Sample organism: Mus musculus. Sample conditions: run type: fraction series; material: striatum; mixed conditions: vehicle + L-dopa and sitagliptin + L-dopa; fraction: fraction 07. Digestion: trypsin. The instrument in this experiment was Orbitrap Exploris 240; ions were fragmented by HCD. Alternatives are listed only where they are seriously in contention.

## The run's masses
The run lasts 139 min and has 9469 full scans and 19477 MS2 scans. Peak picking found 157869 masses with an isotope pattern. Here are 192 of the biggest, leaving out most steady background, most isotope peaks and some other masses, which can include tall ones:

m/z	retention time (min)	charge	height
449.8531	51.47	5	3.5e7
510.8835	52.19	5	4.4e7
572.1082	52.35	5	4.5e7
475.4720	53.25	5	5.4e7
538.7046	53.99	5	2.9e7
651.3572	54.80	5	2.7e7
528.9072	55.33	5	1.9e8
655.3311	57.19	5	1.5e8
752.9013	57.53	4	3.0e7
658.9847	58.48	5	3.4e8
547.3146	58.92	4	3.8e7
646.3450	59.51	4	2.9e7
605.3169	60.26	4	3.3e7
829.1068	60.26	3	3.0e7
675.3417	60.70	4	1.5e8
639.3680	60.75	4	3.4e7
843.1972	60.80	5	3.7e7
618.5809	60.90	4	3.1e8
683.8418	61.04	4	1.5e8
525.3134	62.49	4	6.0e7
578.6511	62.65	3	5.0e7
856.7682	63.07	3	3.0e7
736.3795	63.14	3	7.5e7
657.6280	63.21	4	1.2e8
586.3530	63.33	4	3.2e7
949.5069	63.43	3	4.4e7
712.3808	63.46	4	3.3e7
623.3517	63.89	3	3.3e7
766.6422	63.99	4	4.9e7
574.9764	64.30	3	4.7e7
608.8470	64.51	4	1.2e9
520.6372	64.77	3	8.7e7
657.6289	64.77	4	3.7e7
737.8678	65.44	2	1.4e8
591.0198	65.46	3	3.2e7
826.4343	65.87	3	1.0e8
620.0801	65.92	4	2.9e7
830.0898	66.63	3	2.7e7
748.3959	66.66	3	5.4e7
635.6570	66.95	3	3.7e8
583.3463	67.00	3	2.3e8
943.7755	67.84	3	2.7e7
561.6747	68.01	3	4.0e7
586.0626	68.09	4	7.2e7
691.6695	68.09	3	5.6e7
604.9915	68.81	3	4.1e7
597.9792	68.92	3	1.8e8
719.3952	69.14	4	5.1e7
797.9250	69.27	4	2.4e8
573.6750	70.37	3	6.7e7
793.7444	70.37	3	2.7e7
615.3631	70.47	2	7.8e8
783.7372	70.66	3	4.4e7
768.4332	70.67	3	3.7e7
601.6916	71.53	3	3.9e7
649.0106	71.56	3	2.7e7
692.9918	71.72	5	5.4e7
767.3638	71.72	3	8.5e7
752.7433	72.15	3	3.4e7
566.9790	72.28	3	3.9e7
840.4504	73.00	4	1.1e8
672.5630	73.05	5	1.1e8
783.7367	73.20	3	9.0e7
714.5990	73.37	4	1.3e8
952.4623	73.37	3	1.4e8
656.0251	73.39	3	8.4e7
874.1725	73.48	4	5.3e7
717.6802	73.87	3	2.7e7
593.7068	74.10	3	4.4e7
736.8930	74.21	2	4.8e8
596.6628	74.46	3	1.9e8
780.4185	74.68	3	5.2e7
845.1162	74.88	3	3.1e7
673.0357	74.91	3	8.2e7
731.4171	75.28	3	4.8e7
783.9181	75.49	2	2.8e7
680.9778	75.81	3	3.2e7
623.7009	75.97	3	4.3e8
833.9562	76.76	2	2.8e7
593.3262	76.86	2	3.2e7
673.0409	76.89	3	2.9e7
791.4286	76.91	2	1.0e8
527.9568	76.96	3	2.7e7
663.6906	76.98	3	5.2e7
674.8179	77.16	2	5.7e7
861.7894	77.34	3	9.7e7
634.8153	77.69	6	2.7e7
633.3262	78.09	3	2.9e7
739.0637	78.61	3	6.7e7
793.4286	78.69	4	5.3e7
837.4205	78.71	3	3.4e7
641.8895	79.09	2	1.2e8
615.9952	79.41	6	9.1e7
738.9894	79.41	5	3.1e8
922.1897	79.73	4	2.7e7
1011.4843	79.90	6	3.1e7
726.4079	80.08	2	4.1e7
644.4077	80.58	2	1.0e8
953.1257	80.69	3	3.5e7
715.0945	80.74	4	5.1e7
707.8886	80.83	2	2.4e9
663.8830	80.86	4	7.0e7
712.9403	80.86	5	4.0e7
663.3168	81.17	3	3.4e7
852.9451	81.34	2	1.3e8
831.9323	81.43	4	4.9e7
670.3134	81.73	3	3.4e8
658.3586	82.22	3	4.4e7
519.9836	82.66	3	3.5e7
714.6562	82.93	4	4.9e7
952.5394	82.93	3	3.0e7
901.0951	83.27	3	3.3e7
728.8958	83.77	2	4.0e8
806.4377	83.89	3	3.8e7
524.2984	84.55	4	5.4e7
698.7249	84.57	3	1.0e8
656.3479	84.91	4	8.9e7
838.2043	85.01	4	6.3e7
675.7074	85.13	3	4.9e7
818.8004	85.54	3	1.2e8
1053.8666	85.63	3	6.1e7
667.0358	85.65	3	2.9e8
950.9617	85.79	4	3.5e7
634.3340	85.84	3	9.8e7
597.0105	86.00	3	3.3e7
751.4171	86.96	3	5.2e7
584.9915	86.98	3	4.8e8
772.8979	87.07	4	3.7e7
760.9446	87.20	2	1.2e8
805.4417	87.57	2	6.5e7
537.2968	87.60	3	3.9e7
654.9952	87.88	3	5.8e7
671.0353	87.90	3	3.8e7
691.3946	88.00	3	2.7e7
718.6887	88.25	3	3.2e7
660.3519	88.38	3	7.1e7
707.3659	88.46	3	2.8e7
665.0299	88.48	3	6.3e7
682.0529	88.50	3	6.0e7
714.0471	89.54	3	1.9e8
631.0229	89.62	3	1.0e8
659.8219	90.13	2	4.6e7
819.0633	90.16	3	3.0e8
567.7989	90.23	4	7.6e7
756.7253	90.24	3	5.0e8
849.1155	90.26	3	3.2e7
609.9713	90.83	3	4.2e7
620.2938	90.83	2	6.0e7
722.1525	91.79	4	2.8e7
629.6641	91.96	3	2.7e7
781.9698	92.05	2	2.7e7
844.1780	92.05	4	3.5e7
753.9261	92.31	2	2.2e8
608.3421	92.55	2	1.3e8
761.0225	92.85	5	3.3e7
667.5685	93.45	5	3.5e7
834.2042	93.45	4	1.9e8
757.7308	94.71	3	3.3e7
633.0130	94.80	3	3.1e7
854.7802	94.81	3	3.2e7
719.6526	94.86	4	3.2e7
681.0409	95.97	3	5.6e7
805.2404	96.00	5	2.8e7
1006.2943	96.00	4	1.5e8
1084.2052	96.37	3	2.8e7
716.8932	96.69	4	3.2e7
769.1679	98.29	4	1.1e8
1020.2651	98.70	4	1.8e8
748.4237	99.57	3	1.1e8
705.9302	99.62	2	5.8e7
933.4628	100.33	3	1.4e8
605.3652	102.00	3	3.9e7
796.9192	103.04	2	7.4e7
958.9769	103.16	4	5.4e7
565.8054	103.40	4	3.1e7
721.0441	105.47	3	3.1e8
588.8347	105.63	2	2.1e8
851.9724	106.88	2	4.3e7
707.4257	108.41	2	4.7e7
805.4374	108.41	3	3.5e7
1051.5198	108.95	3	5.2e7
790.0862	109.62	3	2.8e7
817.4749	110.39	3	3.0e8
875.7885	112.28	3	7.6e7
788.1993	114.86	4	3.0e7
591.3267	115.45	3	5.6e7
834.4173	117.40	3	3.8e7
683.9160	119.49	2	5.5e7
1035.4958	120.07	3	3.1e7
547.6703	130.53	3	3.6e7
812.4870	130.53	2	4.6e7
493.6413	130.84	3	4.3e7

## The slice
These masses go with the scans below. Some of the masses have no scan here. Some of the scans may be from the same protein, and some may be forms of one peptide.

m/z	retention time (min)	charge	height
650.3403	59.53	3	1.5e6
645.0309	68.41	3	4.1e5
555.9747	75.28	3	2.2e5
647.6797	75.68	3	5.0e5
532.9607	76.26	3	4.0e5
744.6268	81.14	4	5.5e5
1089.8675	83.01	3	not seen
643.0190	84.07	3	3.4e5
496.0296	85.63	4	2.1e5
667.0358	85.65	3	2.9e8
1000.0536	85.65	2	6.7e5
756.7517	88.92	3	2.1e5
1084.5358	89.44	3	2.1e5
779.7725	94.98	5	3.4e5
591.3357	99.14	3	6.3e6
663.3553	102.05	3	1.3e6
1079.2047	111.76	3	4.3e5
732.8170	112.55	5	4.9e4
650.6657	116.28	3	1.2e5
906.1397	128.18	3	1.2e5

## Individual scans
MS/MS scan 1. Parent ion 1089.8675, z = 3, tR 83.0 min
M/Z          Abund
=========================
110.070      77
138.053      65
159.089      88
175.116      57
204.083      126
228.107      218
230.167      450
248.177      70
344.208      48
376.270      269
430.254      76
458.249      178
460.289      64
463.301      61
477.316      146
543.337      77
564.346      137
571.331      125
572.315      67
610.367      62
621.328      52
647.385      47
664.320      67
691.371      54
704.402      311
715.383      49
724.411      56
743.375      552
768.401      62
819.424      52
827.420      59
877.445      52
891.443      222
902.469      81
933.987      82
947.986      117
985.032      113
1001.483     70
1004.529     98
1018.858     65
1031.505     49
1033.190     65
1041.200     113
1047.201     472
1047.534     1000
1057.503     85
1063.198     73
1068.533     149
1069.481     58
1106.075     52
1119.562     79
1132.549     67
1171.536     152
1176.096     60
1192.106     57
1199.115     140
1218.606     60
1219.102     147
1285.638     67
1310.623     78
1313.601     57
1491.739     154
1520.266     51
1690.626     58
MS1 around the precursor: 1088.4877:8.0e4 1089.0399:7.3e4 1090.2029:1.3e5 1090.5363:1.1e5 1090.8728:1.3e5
Best match: (+229.16)-GGNIGDGGGAADRVINQILTEM(+15.99)DGM(+15.99)STK(+229.16), 99%
Source protein: Transitional endoplasmic reticulum ATPase (Vcp, Q01853)
Fragment annotation: y1 = 376.270; y2 = 477.316; y3 = 564.346; y5 = 768.401; b2 = 344.208; b3 = 458.249; b4 = 571.331; b6 = 743.375; b12 = 1171.536; b13++ = 664.320; b16++ = 827.420; b17++ = 891.443; b18++ = 947.986; b19++ = 1004.529; b21++ = 1119.562; y2-NH3 = 460.289; y4-CH4SO = 647.385; y5-CH4SO = 704.402; y6-CH4SO = 819.424; a3 = 430.254; a4 = 543.337; a6 = 715.383; precursor-CH4SO+++ = 1068.533; intact tag = 230.167

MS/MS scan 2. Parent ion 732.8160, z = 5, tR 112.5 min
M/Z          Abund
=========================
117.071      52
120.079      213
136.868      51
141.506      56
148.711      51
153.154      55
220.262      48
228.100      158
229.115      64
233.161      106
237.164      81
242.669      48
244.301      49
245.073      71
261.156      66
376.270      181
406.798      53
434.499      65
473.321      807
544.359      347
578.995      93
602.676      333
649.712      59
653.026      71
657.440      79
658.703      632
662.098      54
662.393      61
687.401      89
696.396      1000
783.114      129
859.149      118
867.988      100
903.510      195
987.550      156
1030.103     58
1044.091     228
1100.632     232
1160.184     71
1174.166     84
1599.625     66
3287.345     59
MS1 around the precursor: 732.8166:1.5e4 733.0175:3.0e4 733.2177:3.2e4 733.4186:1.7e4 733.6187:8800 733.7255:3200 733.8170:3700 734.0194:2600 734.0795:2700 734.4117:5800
Best match: (+229.16)-K(+229.16)AFEEAEK(+229.16)NAPAIIFIDELDAIAPK(+229.16), 90%
Source protein: Transitional endoplasmic reticulum ATPase (Vcp, Q01853)
Fragment annotation: y1 = 376.270; y2 = 473.321; y2++ = 237.164; y3 = 544.359; y4 = 657.440; b9++ = 867.988; b9+++ = 578.995; b10++ = 903.510; b10+++ = 602.676; b12++ = 987.550; b12+++ = 658.703; b13++ = 1044.091; b13+++ = 696.396; b14++ = 1100.632; b15++ = 1174.166; b15+++ = 783.114; b17+++ = 859.149; int ID = 229.115; int IF-CO = 233.161; int DE = 245.073; int IF = 261.156; immonium F = 120.079

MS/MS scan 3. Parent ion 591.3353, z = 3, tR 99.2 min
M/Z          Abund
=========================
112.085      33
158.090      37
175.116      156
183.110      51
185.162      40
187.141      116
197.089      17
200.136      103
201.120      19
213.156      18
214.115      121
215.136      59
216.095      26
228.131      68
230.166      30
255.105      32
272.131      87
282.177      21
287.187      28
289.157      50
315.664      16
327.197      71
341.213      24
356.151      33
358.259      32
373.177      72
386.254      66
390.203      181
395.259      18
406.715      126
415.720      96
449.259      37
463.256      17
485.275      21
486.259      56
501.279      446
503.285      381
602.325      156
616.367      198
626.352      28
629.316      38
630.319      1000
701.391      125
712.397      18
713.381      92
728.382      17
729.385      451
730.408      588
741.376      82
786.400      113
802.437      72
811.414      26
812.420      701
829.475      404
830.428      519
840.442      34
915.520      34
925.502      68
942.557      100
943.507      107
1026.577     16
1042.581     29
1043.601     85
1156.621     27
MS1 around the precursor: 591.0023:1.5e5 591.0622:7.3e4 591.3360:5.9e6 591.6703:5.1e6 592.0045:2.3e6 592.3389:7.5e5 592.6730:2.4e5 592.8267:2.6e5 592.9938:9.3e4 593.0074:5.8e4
Best match: (+229.16)-GVDEVTIVNILTNR, 99%
Source protein: Annexin A2 (Anxa2, P07356)
Fragment annotation: y1 = 175.116; y2 = 289.157; y3 = 390.203; y4 = 503.285; y5 = 616.367; y6 = 730.408; y7 = 829.475; y8 = 942.557; y9 = 1043.601; b1 = 287.187; b2 = 386.254; b3 = 501.279; b4 = 630.319; b5 = 729.385; b6 = 830.428; b7 = 943.507; b8 = 1042.581; b9 = 1156.621; y1-NH3 = 158.090; y2-NH3 = 272.131; y3-NH3 = 373.177; y4-H2O = 485.275; y4-NH3 = 486.259; y6-H2O = 712.397; y6-NH3 = 713.381; y9-NH3 = 1026.577; b6-H2O = 812.420; b7-H2O = 925.502; a2 = 358.259; a4 = 602.325; a5 = 701.391; a6 = 802.437; a7 = 915.520; int VT-H2O = 183.110; int IV-CO = 185.162; int TI-CO = 187.141; int NI-CO = 200.136; int VT = 201.120; int IV = 213.156; int VN = 214.115; int TI = 215.136; int TN = 216.095; int NI = 228.131; int IVN = 327.197; int NIL = 341.213; immonium R-NH3 = 112.085; intact tag = 230.166

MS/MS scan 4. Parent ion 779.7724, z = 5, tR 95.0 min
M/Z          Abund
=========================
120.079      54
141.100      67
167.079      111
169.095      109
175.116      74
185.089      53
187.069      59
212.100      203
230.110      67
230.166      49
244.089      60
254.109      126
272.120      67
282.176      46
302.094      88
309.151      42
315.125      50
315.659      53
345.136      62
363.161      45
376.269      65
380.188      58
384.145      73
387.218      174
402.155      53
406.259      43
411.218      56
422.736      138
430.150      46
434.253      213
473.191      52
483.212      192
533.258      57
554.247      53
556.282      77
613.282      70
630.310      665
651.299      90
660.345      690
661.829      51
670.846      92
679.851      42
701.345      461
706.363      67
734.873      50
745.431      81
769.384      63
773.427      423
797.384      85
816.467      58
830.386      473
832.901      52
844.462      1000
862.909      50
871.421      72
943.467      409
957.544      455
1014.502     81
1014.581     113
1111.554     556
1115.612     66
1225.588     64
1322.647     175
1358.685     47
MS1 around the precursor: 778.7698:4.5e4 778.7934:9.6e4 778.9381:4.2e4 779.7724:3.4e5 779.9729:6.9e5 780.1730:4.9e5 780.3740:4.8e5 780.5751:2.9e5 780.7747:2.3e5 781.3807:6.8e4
Best match: (+229.16)-GFPELALGTQDAGSEGAADDVAPSSPNPALEAPTQER, 99%
Source protein: Isoform 2 of 1-phosphatidylinositol 4,5-bisphosphate phosphodiesterase eta-2 (Plch2, A2AP18-2) (or a close relative)
Fragment annotation: y1 = 175.116; y4 = 533.258; y5 = 630.310; y5++ = 315.659; y6 = 701.345; y7 = 830.386; y8 = 943.467; y9 = 1014.502; y10 = 1111.554; y10++ = 556.282; y11 = 1225.588; y12 = 1322.647; y12++ = 661.829; y15++ = 797.384; y16++ = 832.901; b2 = 434.253; b4 = 660.345; b5 = 773.427; b6 = 844.462; b7 = 957.544; b9 = 1115.612; b11 = 1358.685; y5-NH3 = 613.282; a2 = 406.259; a5 = 745.431; a6 = 816.467; int AP-CO = 141.100; int PS-H2O = 167.079; int AP = 169.095; int PS = 185.089; int DA = 187.069; int PN = 212.100; int TQ = 230.110; int QD = 244.089; int PSS-H2O = 254.109; int PSS = 272.120; int PAL = 282.176; int ADD = 302.094; int PNP = 309.151; int QDA = 315.125; int TQD = 345.136; int PNPA = 380.188; int GTQD = 402.155; int PELA = 411.218; int PSSPN = 483.212; immonium F = 120.079; intact tag = 230.166

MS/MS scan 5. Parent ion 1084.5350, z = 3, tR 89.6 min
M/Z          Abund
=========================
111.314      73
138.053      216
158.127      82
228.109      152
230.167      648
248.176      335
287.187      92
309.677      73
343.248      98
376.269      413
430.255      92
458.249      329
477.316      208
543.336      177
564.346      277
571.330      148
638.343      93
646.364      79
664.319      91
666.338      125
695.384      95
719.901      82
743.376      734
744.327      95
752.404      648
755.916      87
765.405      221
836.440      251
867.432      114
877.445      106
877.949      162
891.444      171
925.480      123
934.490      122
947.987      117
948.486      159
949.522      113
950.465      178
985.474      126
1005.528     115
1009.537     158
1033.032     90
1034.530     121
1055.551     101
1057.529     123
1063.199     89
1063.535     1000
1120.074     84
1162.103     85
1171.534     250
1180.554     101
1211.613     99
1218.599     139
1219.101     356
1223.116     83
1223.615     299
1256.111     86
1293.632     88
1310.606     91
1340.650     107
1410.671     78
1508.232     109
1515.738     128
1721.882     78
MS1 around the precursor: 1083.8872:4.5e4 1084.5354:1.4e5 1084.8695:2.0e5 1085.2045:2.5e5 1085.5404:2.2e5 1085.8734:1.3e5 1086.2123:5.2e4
Compared with scan 1, the neutral mass is about 16.00 Da lighter. The peaks in common include scan 1's b6, b12, b13++, b17++, b18++, y1, y2 and y3. Moved by the same mass: that scan's y5 to 752.404.
Best match: (+229.16)-GGNIGDGGGAADRVINQILTEM(+15.99)DGMSTK(+229.16), 99%
Source protein: Transitional endoplasmic reticulum ATPase (Vcp, Q01853)
Fragment annotation: y1 = 376.269; y2 = 477.316; y3 = 564.346; y4 = 695.384; y5 = 752.404; y6 = 867.432; b1 = 287.187; b3 = 458.249; b4 = 571.330; b6 = 743.376; b10 = 985.474; b12 = 1171.534; b13++ = 664.319; b17++ = 891.444; b18++ = 947.987; y7-CH4SO = 950.465; y9-CH4SO = 1180.554; y10-CH4SO = 1293.632; b13-NH3 = 1310.606; a3 = 430.255; a4 = 543.336; precursor-CH4SO+++ = 1063.199; intact tag = 230.167; b18++ 13C = 948.486

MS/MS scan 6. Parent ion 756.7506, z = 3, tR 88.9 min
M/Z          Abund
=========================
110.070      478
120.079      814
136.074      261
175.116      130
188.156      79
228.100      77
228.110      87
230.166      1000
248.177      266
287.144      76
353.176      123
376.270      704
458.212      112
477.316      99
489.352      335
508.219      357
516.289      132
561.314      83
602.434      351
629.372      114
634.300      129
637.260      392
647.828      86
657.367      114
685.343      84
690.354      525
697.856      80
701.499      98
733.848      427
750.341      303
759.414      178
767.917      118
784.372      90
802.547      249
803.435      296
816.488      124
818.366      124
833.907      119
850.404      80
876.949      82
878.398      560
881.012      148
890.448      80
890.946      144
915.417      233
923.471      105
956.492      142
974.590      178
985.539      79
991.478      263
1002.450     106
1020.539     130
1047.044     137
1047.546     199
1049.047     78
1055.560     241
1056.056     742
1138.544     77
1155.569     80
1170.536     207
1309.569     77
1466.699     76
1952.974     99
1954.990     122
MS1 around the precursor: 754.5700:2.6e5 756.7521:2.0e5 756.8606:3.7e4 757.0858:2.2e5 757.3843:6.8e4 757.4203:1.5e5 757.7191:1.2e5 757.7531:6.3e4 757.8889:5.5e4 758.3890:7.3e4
Best match: (+229.16)-M(+31.99)DELQLFRGDTVLLK(+229.16), 90%
Source protein: Transitional endoplasmic reticulum ATPase (Vcp, Q01853)
Fragment annotation: y1 = 376.270; y2 = 489.352; y3 = 602.434; y4 = 701.499; y5 = 802.547; y7 = 974.590; y12++ = 816.488; y13++ = 881.012; b2 = 508.219; b3 = 637.260; b4 = 750.341; b5 = 878.398; b6 = 991.478; b7 = 1138.544; b8++ = 647.828; b10 = 1466.699; b10++ = 733.848; b11++ = 784.372; b12++ = 833.907; b13++ = 890.448; a5 = 850.404; immonium F = 120.079; intact tag = 230.166; b13++ 13C = 890.946

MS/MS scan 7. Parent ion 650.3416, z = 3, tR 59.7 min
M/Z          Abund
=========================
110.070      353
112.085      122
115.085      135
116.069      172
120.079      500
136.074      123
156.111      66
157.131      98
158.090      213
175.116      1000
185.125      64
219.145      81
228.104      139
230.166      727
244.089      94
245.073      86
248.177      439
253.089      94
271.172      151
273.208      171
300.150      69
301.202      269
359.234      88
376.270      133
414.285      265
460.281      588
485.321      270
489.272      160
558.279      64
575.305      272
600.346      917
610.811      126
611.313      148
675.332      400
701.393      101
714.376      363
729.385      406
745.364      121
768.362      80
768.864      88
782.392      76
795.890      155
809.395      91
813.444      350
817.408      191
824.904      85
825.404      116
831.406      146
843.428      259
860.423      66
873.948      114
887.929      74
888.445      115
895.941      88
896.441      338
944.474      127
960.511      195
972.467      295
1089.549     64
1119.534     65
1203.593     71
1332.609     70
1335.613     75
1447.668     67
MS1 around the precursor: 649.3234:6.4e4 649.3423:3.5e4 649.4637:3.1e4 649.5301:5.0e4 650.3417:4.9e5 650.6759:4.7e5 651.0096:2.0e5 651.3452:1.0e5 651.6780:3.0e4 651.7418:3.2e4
Best match: (+229.16)-ALADENEFVRDTALR, 99%
Source protein: Stalled ribosome sensor GCN1 (Gcn1, E9PVA8)
Fragment annotation: y1 = 175.116; y3 = 359.234; y4 = 460.281; y5 = 575.305; y8++ = 489.272; y10++ = 610.811; y11++ = 675.332; y13++ = 768.362; y14++ = 824.904; b1 = 301.202; b2 = 414.285; b3 = 485.321; b4 = 600.346; b5 = 729.385; b6 = 843.428; b7 = 972.467; b8 = 1119.534; b11++ = 745.364; b12++ = 795.890; b13++ = 831.406; y1-NH3 = 158.090; y2-NH3 = 271.172; y5-NH3 = 558.279; y6-NH3 = 714.376; y7-NH3 = 813.444; y8-NH3 = 960.511; y9-NH3 = 1089.549; y10-NH3 = 1203.593; y12-NH3 = 1447.668; a1 = 273.208; a5 = 701.393; a7 = 944.474; int LA-CO = 157.131; int LA = 185.125; int EN = 244.089; int DE = 245.073; int LAD = 300.150; immonium R-NH3 = 112.085; immonium F = 120.079; intact tag = 230.166; y10++ 13C = 611.313; y13++ 13C = 768.864; y14++ 13C = 825.404

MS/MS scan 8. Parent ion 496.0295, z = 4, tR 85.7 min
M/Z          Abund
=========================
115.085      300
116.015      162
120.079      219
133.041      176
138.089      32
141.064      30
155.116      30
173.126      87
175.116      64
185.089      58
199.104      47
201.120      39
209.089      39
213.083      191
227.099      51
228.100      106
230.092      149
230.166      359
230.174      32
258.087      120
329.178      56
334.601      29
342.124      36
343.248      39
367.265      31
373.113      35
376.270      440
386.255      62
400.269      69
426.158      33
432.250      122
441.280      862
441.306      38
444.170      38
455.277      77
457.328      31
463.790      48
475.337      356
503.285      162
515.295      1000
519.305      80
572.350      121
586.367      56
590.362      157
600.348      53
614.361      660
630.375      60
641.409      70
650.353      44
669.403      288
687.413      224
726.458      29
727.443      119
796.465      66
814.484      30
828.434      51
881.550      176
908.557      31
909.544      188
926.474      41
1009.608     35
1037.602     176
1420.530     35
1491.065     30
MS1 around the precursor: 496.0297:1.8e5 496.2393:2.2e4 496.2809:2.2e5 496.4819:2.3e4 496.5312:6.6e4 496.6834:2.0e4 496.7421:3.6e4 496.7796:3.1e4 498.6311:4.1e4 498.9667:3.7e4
Best match: (+229.16)-LGDVIS(-18.01)IQPC(+57.02)PDVK(+229.16), 80%
Source protein: Transitional endoplasmic reticulum ATPase (Vcp, Q01853), if the peptide is right
Fragment annotation: y1 = 376.270; y2 = 475.337; y3 = 590.362; y4 = 687.413; b1 = 343.248; b2 = 400.269; b3 = 515.295; b4 = 614.361; b5 = 727.443; b6 = 796.465; b7 = 909.544; b8 = 1037.602; y2-H2O = 457.328; y3-H2O = 572.350; y4-H2O = 669.403; y6-H2O = 926.474; a4 = 586.367; a7 = 881.550; a8 = 1009.608; int PD-CO = 185.089; int PD = 213.083; int PC(+57.02)-CO = 230.092; int PC(+57.02) = 258.087; int C(+57.02)PD = 373.113; immonium C(cam) = 133.041; intact tag = 230.166

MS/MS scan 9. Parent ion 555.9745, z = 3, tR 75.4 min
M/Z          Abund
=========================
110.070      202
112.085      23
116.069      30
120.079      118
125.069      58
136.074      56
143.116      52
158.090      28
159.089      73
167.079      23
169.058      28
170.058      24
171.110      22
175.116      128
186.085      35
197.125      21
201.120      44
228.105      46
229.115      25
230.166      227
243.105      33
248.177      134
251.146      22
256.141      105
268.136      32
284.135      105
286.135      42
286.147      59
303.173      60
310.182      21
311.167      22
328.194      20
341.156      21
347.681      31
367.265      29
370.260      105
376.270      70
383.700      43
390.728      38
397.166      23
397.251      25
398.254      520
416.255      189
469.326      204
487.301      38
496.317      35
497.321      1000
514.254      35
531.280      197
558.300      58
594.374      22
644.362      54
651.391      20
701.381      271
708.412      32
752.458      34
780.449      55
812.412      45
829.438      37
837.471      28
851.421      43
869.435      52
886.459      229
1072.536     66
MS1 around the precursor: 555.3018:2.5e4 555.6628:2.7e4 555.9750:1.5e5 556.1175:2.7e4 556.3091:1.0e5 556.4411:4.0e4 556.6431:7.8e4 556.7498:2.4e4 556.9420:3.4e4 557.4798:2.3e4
Best match: (+229.16)-PAVPWGQGIDIQR, 99%
Source protein: Glutamate receptor 1 (Gria1, P23818)
Fragment annotation: y1 = 175.116; y2 = 303.173; y3 = 416.255; y4 = 531.280; y5 = 644.362; y6 = 701.381; y7 = 829.438; y8 = 886.459; y9 = 1072.536; b2 = 398.254; b3 = 497.321; b4 = 594.374; b5 = 780.449; b6 = 837.471; y1-NH3 = 158.090; y2-NH3 = 286.147; y4-NH3 = 514.254; y7-NH3 = 812.412; y8-NH3 = 869.435; a2 = 370.260; a3 = 469.326; a5 = 752.458; int AV-CO = 143.116; int AV = 171.110; int GQ = 186.085; int VP = 197.125; int ID-CO = 201.120; int ID = 229.115; int GQG = 243.105; int PW-CO = 256.141; int PW = 284.135; int GID = 286.135; int PWG = 341.156; immonium R-NH3 = 112.085; immonium W = 159.089; intact tag = 230.166

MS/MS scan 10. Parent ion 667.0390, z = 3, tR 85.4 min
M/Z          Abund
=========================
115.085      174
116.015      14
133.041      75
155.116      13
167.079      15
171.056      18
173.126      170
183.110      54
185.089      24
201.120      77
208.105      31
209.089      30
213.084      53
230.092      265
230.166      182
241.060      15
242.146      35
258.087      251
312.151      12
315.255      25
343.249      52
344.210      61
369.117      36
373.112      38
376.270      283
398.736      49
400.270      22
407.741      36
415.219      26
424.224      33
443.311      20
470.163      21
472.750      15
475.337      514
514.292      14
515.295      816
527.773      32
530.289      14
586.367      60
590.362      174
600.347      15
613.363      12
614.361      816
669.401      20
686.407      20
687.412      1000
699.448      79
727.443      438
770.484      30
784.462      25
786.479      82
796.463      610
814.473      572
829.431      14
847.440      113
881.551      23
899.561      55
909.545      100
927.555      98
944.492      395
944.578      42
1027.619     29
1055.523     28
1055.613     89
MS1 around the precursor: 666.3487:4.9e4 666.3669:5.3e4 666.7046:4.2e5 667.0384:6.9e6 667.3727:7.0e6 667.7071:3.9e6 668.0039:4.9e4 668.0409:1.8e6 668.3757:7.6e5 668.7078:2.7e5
Best match: (+229.16)-LGDVISIQPC(+57.02)PDVK(+229.16), 99%
Source protein: Transitional endoplasmic reticulum ATPase (Vcp, Q01853)
Fragment annotation: y1 = 376.270; y2 = 475.337; y3 = 590.362; y4 = 687.412; y4++ = 344.210; y5 = 847.440; y5++ = 424.224; y6 = 944.492; y6++ = 472.750; b1 = 343.249; b2 = 400.270; b3 = 515.295; b4 = 614.361; b5 = 727.443; b6 = 814.473; b7 = 927.555; b8 = 1055.613; y4-H2O = 669.401; y5-H2O = 829.431; y5-H2O++ = 415.219; y7-NH3 = 1055.523; y7-H2O++ = 527.773; b6-H2O = 796.463; b7-H2O = 909.545; a1 = 315.255; a4 = 586.367; a5 = 699.448; a6 = 786.479; a7 = 899.561; a8 = 1027.619; int IS-CO = 173.126; int IS-H2O = 183.110; int PD-CO = 185.089; int IS = 201.120; int PD = 213.084; int PC(+57.02)-CO = 230.092; int IQ = 242.146; int PC(+57.02) = 258.087; int PDV = 312.151; int C(+57.02)PD = 373.112; int PC(+57.02)PD = 470.163; immonium C(cam) = 133.041; intact tag = 230.166

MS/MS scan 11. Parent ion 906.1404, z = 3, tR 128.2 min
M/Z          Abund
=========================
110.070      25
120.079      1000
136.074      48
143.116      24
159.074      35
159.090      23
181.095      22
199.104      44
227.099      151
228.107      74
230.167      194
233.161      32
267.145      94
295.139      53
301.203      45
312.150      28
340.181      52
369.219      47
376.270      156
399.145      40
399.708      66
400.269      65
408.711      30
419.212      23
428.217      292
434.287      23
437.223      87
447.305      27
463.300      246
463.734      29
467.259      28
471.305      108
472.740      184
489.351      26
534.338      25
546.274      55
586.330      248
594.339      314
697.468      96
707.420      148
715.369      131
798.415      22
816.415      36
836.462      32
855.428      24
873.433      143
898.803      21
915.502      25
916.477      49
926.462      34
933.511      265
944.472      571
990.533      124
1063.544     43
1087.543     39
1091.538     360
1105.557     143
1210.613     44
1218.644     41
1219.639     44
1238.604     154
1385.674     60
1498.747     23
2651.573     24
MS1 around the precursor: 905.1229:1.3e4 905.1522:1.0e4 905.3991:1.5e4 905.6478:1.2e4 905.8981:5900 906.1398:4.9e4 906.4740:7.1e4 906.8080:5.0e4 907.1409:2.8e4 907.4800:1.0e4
Best match: (+229.16)-AVAN(+0.98)ETGAFFFLIN(+0.98)GPEIMSK(+229.16), 99%
Source protein: Transitional endoplasmic reticulum ATPase (Vcp, Q01853)
Fragment annotation: y1 = 376.270; y2 = 463.300; y3 = 594.339; y4 = 707.420; y5 = 836.462; y6 = 933.511; y6++ = 467.259; y7 = 990.533; y8 = 1105.557; y9 = 1218.644; b1 = 301.203; b2 = 400.269; b3 = 471.305; b4 = 586.330; b5 = 715.369; b6 = 816.415; b7 = 873.433; b8 = 944.472; b9 = 1091.538; b10 = 1238.604; b11 = 1385.674; b12 = 1498.747; y6-H2O = 915.502; y6-NH3 = 916.477; y8-H2O = 1087.543; b7-H2O = 855.428; b8-H2O = 926.462; a9 = 1063.544; a10 = 1210.613; int TG = 159.074; int PE-CO = 199.104; int PE = 227.099; int FF-CO = 267.145; int FF = 295.139; int PEI = 340.181; int N(+0.98)GPE = 399.145; immonium F = 120.079; intact tag = 230.167; y9 13C = 1219.639

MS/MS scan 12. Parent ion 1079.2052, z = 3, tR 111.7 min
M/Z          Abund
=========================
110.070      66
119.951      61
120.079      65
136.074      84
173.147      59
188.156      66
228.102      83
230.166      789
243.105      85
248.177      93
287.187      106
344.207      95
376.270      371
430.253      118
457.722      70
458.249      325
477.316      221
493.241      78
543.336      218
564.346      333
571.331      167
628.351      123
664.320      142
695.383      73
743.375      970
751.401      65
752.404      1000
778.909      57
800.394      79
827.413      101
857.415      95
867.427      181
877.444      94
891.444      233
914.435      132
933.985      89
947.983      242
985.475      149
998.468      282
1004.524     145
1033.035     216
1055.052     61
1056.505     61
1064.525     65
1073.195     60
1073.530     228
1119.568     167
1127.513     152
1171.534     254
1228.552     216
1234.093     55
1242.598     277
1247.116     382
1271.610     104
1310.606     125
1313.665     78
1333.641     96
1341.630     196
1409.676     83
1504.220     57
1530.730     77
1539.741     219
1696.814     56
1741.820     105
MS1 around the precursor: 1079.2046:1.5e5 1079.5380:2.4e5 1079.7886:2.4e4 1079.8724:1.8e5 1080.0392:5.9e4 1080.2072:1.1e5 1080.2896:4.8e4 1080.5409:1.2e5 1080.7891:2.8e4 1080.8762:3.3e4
Compared with scan 5, the neutral mass is about 15.99 Da lighter. Shared peaks include scan 5's b17++, b18++, y1, y2, y3, y4, y5 and y6.
Best match: (+229.16)-GGNIGDGGGAADRVINQILTEMDGMSTK(+229.16), 99%
Source protein: Transitional endoplasmic reticulum ATPase (Vcp, Q01853)
Fragment annotation: y1 = 376.270; y2 = 477.316; y3 = 564.346; y4 = 695.383; y5 = 752.404; y6 = 867.427; y7 = 998.468; y8 = 1127.513; y9 = 1228.552; y10 = 1341.630; y13 = 1696.814; y16++ = 1033.035; y22++ = 1247.116; b1 = 287.187; b2 = 344.207; b3 = 458.249; b4 = 571.331; b5 = 628.351; b6 = 743.375; b7 = 800.394; b8 = 857.415; b9 = 914.435; b10 = 985.475; b11 = 1056.505; b12 = 1171.534; b13++ = 664.320; b16++ = 827.413; b17++ = 891.444; b18++ = 947.983; b19++ = 1004.524; b20++ = 1055.052; b21++ = 1119.568; b23++ = 1242.598; b13-NH3 = 1310.606; b14-NH3 = 1409.676; b23-NH3++ = 1234.093; a3 = 430.253; a4 = 543.336; precursor-H2O+++ = 1073.195; precursor-NH3+++ = 1073.530; int NQ = 243.105; intact tag = 230.166

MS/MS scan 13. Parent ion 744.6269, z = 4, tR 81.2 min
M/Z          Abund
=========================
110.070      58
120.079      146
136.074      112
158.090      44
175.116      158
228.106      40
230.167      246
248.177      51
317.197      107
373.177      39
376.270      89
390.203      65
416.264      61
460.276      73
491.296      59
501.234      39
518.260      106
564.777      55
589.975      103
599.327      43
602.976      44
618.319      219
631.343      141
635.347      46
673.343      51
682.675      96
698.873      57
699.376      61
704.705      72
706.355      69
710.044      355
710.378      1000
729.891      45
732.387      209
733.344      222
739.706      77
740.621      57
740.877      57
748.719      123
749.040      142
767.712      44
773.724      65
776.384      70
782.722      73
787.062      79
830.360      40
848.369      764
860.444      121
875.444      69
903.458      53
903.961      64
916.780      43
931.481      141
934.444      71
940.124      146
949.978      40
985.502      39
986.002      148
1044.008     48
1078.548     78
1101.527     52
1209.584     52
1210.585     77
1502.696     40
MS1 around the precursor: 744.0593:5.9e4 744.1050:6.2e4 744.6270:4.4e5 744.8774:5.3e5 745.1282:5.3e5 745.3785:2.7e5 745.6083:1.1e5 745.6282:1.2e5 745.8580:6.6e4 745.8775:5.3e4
Best match: (+229.16)-SVSDN(+0.98)DIRK(+229.16)YEMFAQTLQQSR, 99%
Source protein: Transitional endoplasmic reticulum ATPase (Vcp, Q01853)
Fragment annotation: y1 = 175.116; y3 = 390.203; y4 = 518.260; y5 = 631.343; y6 = 732.387; y7 = 860.444; y8 = 931.481; y9 = 1078.548; y10 = 1209.584; y15+++ = 710.044; b1 = 317.197; b2 = 416.264; b4 = 618.319; b5 = 733.344; b6 = 848.369; y1-NH3 = 158.090; y3-NH3 = 373.177; y4-NH3 = 501.234; b6-H2O = 830.360; b11-NH3++ = 875.444; immonium F = 120.079; immonium Y = 136.074; intact tag = 230.167; y10 13C = 1210.585

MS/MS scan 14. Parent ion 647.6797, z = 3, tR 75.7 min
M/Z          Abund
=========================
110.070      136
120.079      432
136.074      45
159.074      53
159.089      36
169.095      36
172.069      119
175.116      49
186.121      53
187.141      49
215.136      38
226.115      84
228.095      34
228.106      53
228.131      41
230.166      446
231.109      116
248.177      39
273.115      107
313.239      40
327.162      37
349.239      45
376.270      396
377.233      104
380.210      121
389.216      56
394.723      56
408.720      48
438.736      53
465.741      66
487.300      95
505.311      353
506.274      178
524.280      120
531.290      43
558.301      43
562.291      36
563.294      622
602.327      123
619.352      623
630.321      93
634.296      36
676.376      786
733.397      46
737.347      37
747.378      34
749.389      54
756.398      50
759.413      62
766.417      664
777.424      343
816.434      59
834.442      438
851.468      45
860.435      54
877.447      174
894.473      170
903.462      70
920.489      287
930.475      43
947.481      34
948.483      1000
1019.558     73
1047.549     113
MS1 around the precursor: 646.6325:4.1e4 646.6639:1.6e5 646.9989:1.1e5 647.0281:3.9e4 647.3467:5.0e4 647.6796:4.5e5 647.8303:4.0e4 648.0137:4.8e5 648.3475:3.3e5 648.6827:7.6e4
Best match: (+229.16)-FEGLTGNVQFNEK(+229.16), 99%
Source protein: Glutamate receptor 1 (Gria1, P23818)
Fragment annotation: y1 = 376.270; y2 = 505.311; y3 = 619.352; y4 = 766.417; y5 = 894.473; b1 = 377.233; b2 = 506.274; b3 = 563.294; b4 = 676.376; b5 = 777.424; b6 = 834.442; b7 = 948.483; b8 = 1047.549; y2-H2O = 487.300; y3-NH3 = 602.327; y4-NH3 = 749.389; y5-NH3 = 877.447; y5-H2O++ = 438.736; b5-H2O = 759.413; b6-H2O = 816.434; b7-H2O = 930.475; a1 = 349.239; a7 = 920.489; a8 = 1019.558; int TG = 159.074; int GN = 172.069; int LT-CO = 187.141; int LT = 215.136; int VQ = 228.131; int TGN = 273.115; immonium F = 120.079; intact tag = 230.166

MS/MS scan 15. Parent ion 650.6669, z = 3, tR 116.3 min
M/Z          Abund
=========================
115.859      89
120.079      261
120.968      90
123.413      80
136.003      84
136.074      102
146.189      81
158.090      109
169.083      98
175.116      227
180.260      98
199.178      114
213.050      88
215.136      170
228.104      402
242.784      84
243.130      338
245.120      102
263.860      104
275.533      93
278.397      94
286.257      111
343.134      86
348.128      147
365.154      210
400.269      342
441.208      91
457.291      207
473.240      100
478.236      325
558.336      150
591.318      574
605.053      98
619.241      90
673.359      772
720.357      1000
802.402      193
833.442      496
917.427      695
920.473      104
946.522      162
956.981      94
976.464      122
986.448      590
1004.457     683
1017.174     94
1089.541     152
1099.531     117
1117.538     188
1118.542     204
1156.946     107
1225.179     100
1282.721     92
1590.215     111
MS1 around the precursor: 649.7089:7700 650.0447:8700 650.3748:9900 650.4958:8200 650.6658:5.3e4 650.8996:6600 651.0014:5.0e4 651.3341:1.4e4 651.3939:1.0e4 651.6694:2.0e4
Best match: (+229.16)-GLGTDEDSLIEIICSR, 99%
Source protein: Annexin A2 (Anxa2, P07356)
Fragment annotation: y1 = 175.116; y3 = 365.154; y4 = 478.236; y5 = 591.318; y6 = 720.357; y7 = 833.442; y8 = 946.522; b2 = 400.269; b3 = 457.291; b4 = 558.336; b5 = 673.359; b6 = 802.402; b7 = 917.427; b8 = 1004.457; b9 = 1117.538; y1-NH3 = 158.090; y2-NH3 = 245.120; y3-NH3 = 348.128; b8-H2O = 986.448; b9-H2O = 1099.531; a8 = 976.464; a9 = 1089.541; int IE-CO = 215.136; int IE = 243.130; b9 13C = 1118.542

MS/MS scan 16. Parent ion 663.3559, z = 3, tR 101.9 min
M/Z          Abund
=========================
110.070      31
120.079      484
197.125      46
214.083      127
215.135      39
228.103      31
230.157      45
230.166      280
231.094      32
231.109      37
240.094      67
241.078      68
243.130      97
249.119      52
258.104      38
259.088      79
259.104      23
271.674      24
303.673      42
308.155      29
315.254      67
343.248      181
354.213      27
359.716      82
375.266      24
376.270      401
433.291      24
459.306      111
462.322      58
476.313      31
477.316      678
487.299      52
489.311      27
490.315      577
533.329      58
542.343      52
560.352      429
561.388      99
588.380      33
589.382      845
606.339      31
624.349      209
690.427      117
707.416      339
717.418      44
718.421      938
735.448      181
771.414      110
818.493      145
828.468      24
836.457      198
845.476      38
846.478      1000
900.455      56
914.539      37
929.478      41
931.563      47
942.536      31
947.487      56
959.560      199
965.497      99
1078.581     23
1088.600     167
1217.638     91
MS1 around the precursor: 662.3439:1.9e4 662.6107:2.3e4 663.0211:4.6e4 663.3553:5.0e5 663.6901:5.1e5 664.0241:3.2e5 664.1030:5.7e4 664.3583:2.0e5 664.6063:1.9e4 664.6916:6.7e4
Best match: (+229.16)-LFVEQLEEFM(+15.99)TK(+229.16), 99%
Source protein: Conserved oligomeric Golgi complex subunit 3 (Cog3, E9QL65)
Fragment annotation: y1 = 376.270; y2 = 477.316; y3 = 624.349; y4 = 771.414; y5 = 900.455; b1 = 343.248; b2 = 490.315; b3 = 589.382; b4 = 718.421; b5 = 846.478; b6 = 959.560; b7 = 1088.600; b8 = 1217.638; y2-H2O = 459.306; y2-H2O++ = 230.157; y3-CH4SO = 560.352; y3-H2O = 606.339; y3-H2O++ = 303.673; y4-CH4SO = 707.416; y5-CH4SO = 836.457; y6-CH4SO = 965.497; y7-CH4SO = 1078.581; b5-H2O = 828.468; b6-NH3 = 942.536; a1 = 315.254; a2 = 462.322; a3 = 561.388; a4 = 690.427; a6 = 931.563; int LE-CO = 215.135; int EE-CO = 231.094; int EQ-H2O = 240.094; int EE-H2O = 241.078; int LE = 243.130; int EQ = 258.104; int EE = 259.088; immonium F = 120.079; intact tag = 230.166

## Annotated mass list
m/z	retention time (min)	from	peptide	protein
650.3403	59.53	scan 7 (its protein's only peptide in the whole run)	(+229.16)-ALADENEFVRDTALR	Gcn1 (rests on one peptide)
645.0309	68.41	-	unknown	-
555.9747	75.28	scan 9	(+229.16)-PAVPWGQGIDIQR	Gria1
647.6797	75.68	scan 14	(+229.16)-FEGLTGNVQFNEK(+229.16)	Gria1
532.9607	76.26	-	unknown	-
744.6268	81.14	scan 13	(+229.16)-SVSDN(+0.98)DIRK(+229.16)YEMFAQTLQQSR	Vcp
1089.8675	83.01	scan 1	(+229.16)-GGNIGDGGGAADRVINQILTEM(+15.99)DGM(+15.99)STK(+229.16)	Vcp
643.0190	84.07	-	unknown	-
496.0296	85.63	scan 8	(+229.16)-LGDVIS(-18.01)IQPC(+57.02)PDVK(+229.16) (uncertain)	Vcp, if the peptide is right
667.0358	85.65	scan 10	(+229.16)-LGDVISIQPC(+57.02)PDVK(+229.16)	Vcp
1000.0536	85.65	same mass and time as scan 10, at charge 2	(+229.16)-LGDVISIQPC(+57.02)PDVK(+229.16)	Vcp
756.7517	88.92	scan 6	(+229.16)-M(+31.99)DELQLFRGDTVLLK(+229.16)	Vcp
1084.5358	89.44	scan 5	(+229.16)-GGNIGDGGGAADRVINQILTEM(+15.99)DGMSTK(+229.16)	Vcp
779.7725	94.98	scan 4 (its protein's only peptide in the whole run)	(+229.16)-GFPELALGTQDAGSEGAADDVAPSSPNPALEAPTQER	Plch2 (or a close relative) (rests on one peptide)
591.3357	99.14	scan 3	(+229.16)-GVDEVTIVNILTNR	Anxa2
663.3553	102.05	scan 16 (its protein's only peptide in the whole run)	(+229.16)-LFVEQLEEFM(+15.99)TK(+229.16)	Cog3 (rests on one peptide)
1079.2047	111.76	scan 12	(+229.16)-GGNIGDGGGAADRVINQILTEMDGMSTK(+229.16)	Vcp
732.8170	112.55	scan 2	(+229.16)-K(+229.16)AFEEAEK(+229.16)NAPAIIFIDELDAIAPK(+229.16)	Vcp
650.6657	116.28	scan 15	(+229.16)-GLGTDEDSLIEIICSR	Anxa2
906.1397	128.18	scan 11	(+229.16)-AVAN(+0.98)ETGAFFFLIN(+0.98)GPEIMSK(+229.16)	Vcp

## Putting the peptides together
- Scans 1, 2, 5, 6, 10, 11, 12 and 13: 6 peptides of Transitional endoplasmic reticulum ATPase (Vcp, Q01853). These scans cover residues 46-60, 96-109, 257-277, 288-312, 587-614 and 746-766 of its 806 residues. Scan 8 may belong here too.
- Scans 3 and 15: 2 peptides of Annexin A2 (Anxa2, P07356). These scans cover residues 50-63 and 120-135 of its 339 residues.
- Scans 9 and 14: 2 peptides of Glutamate receptor 1 (Gria1, P23818). These scans cover residues 327-339 and 346-358 of its 907 residues.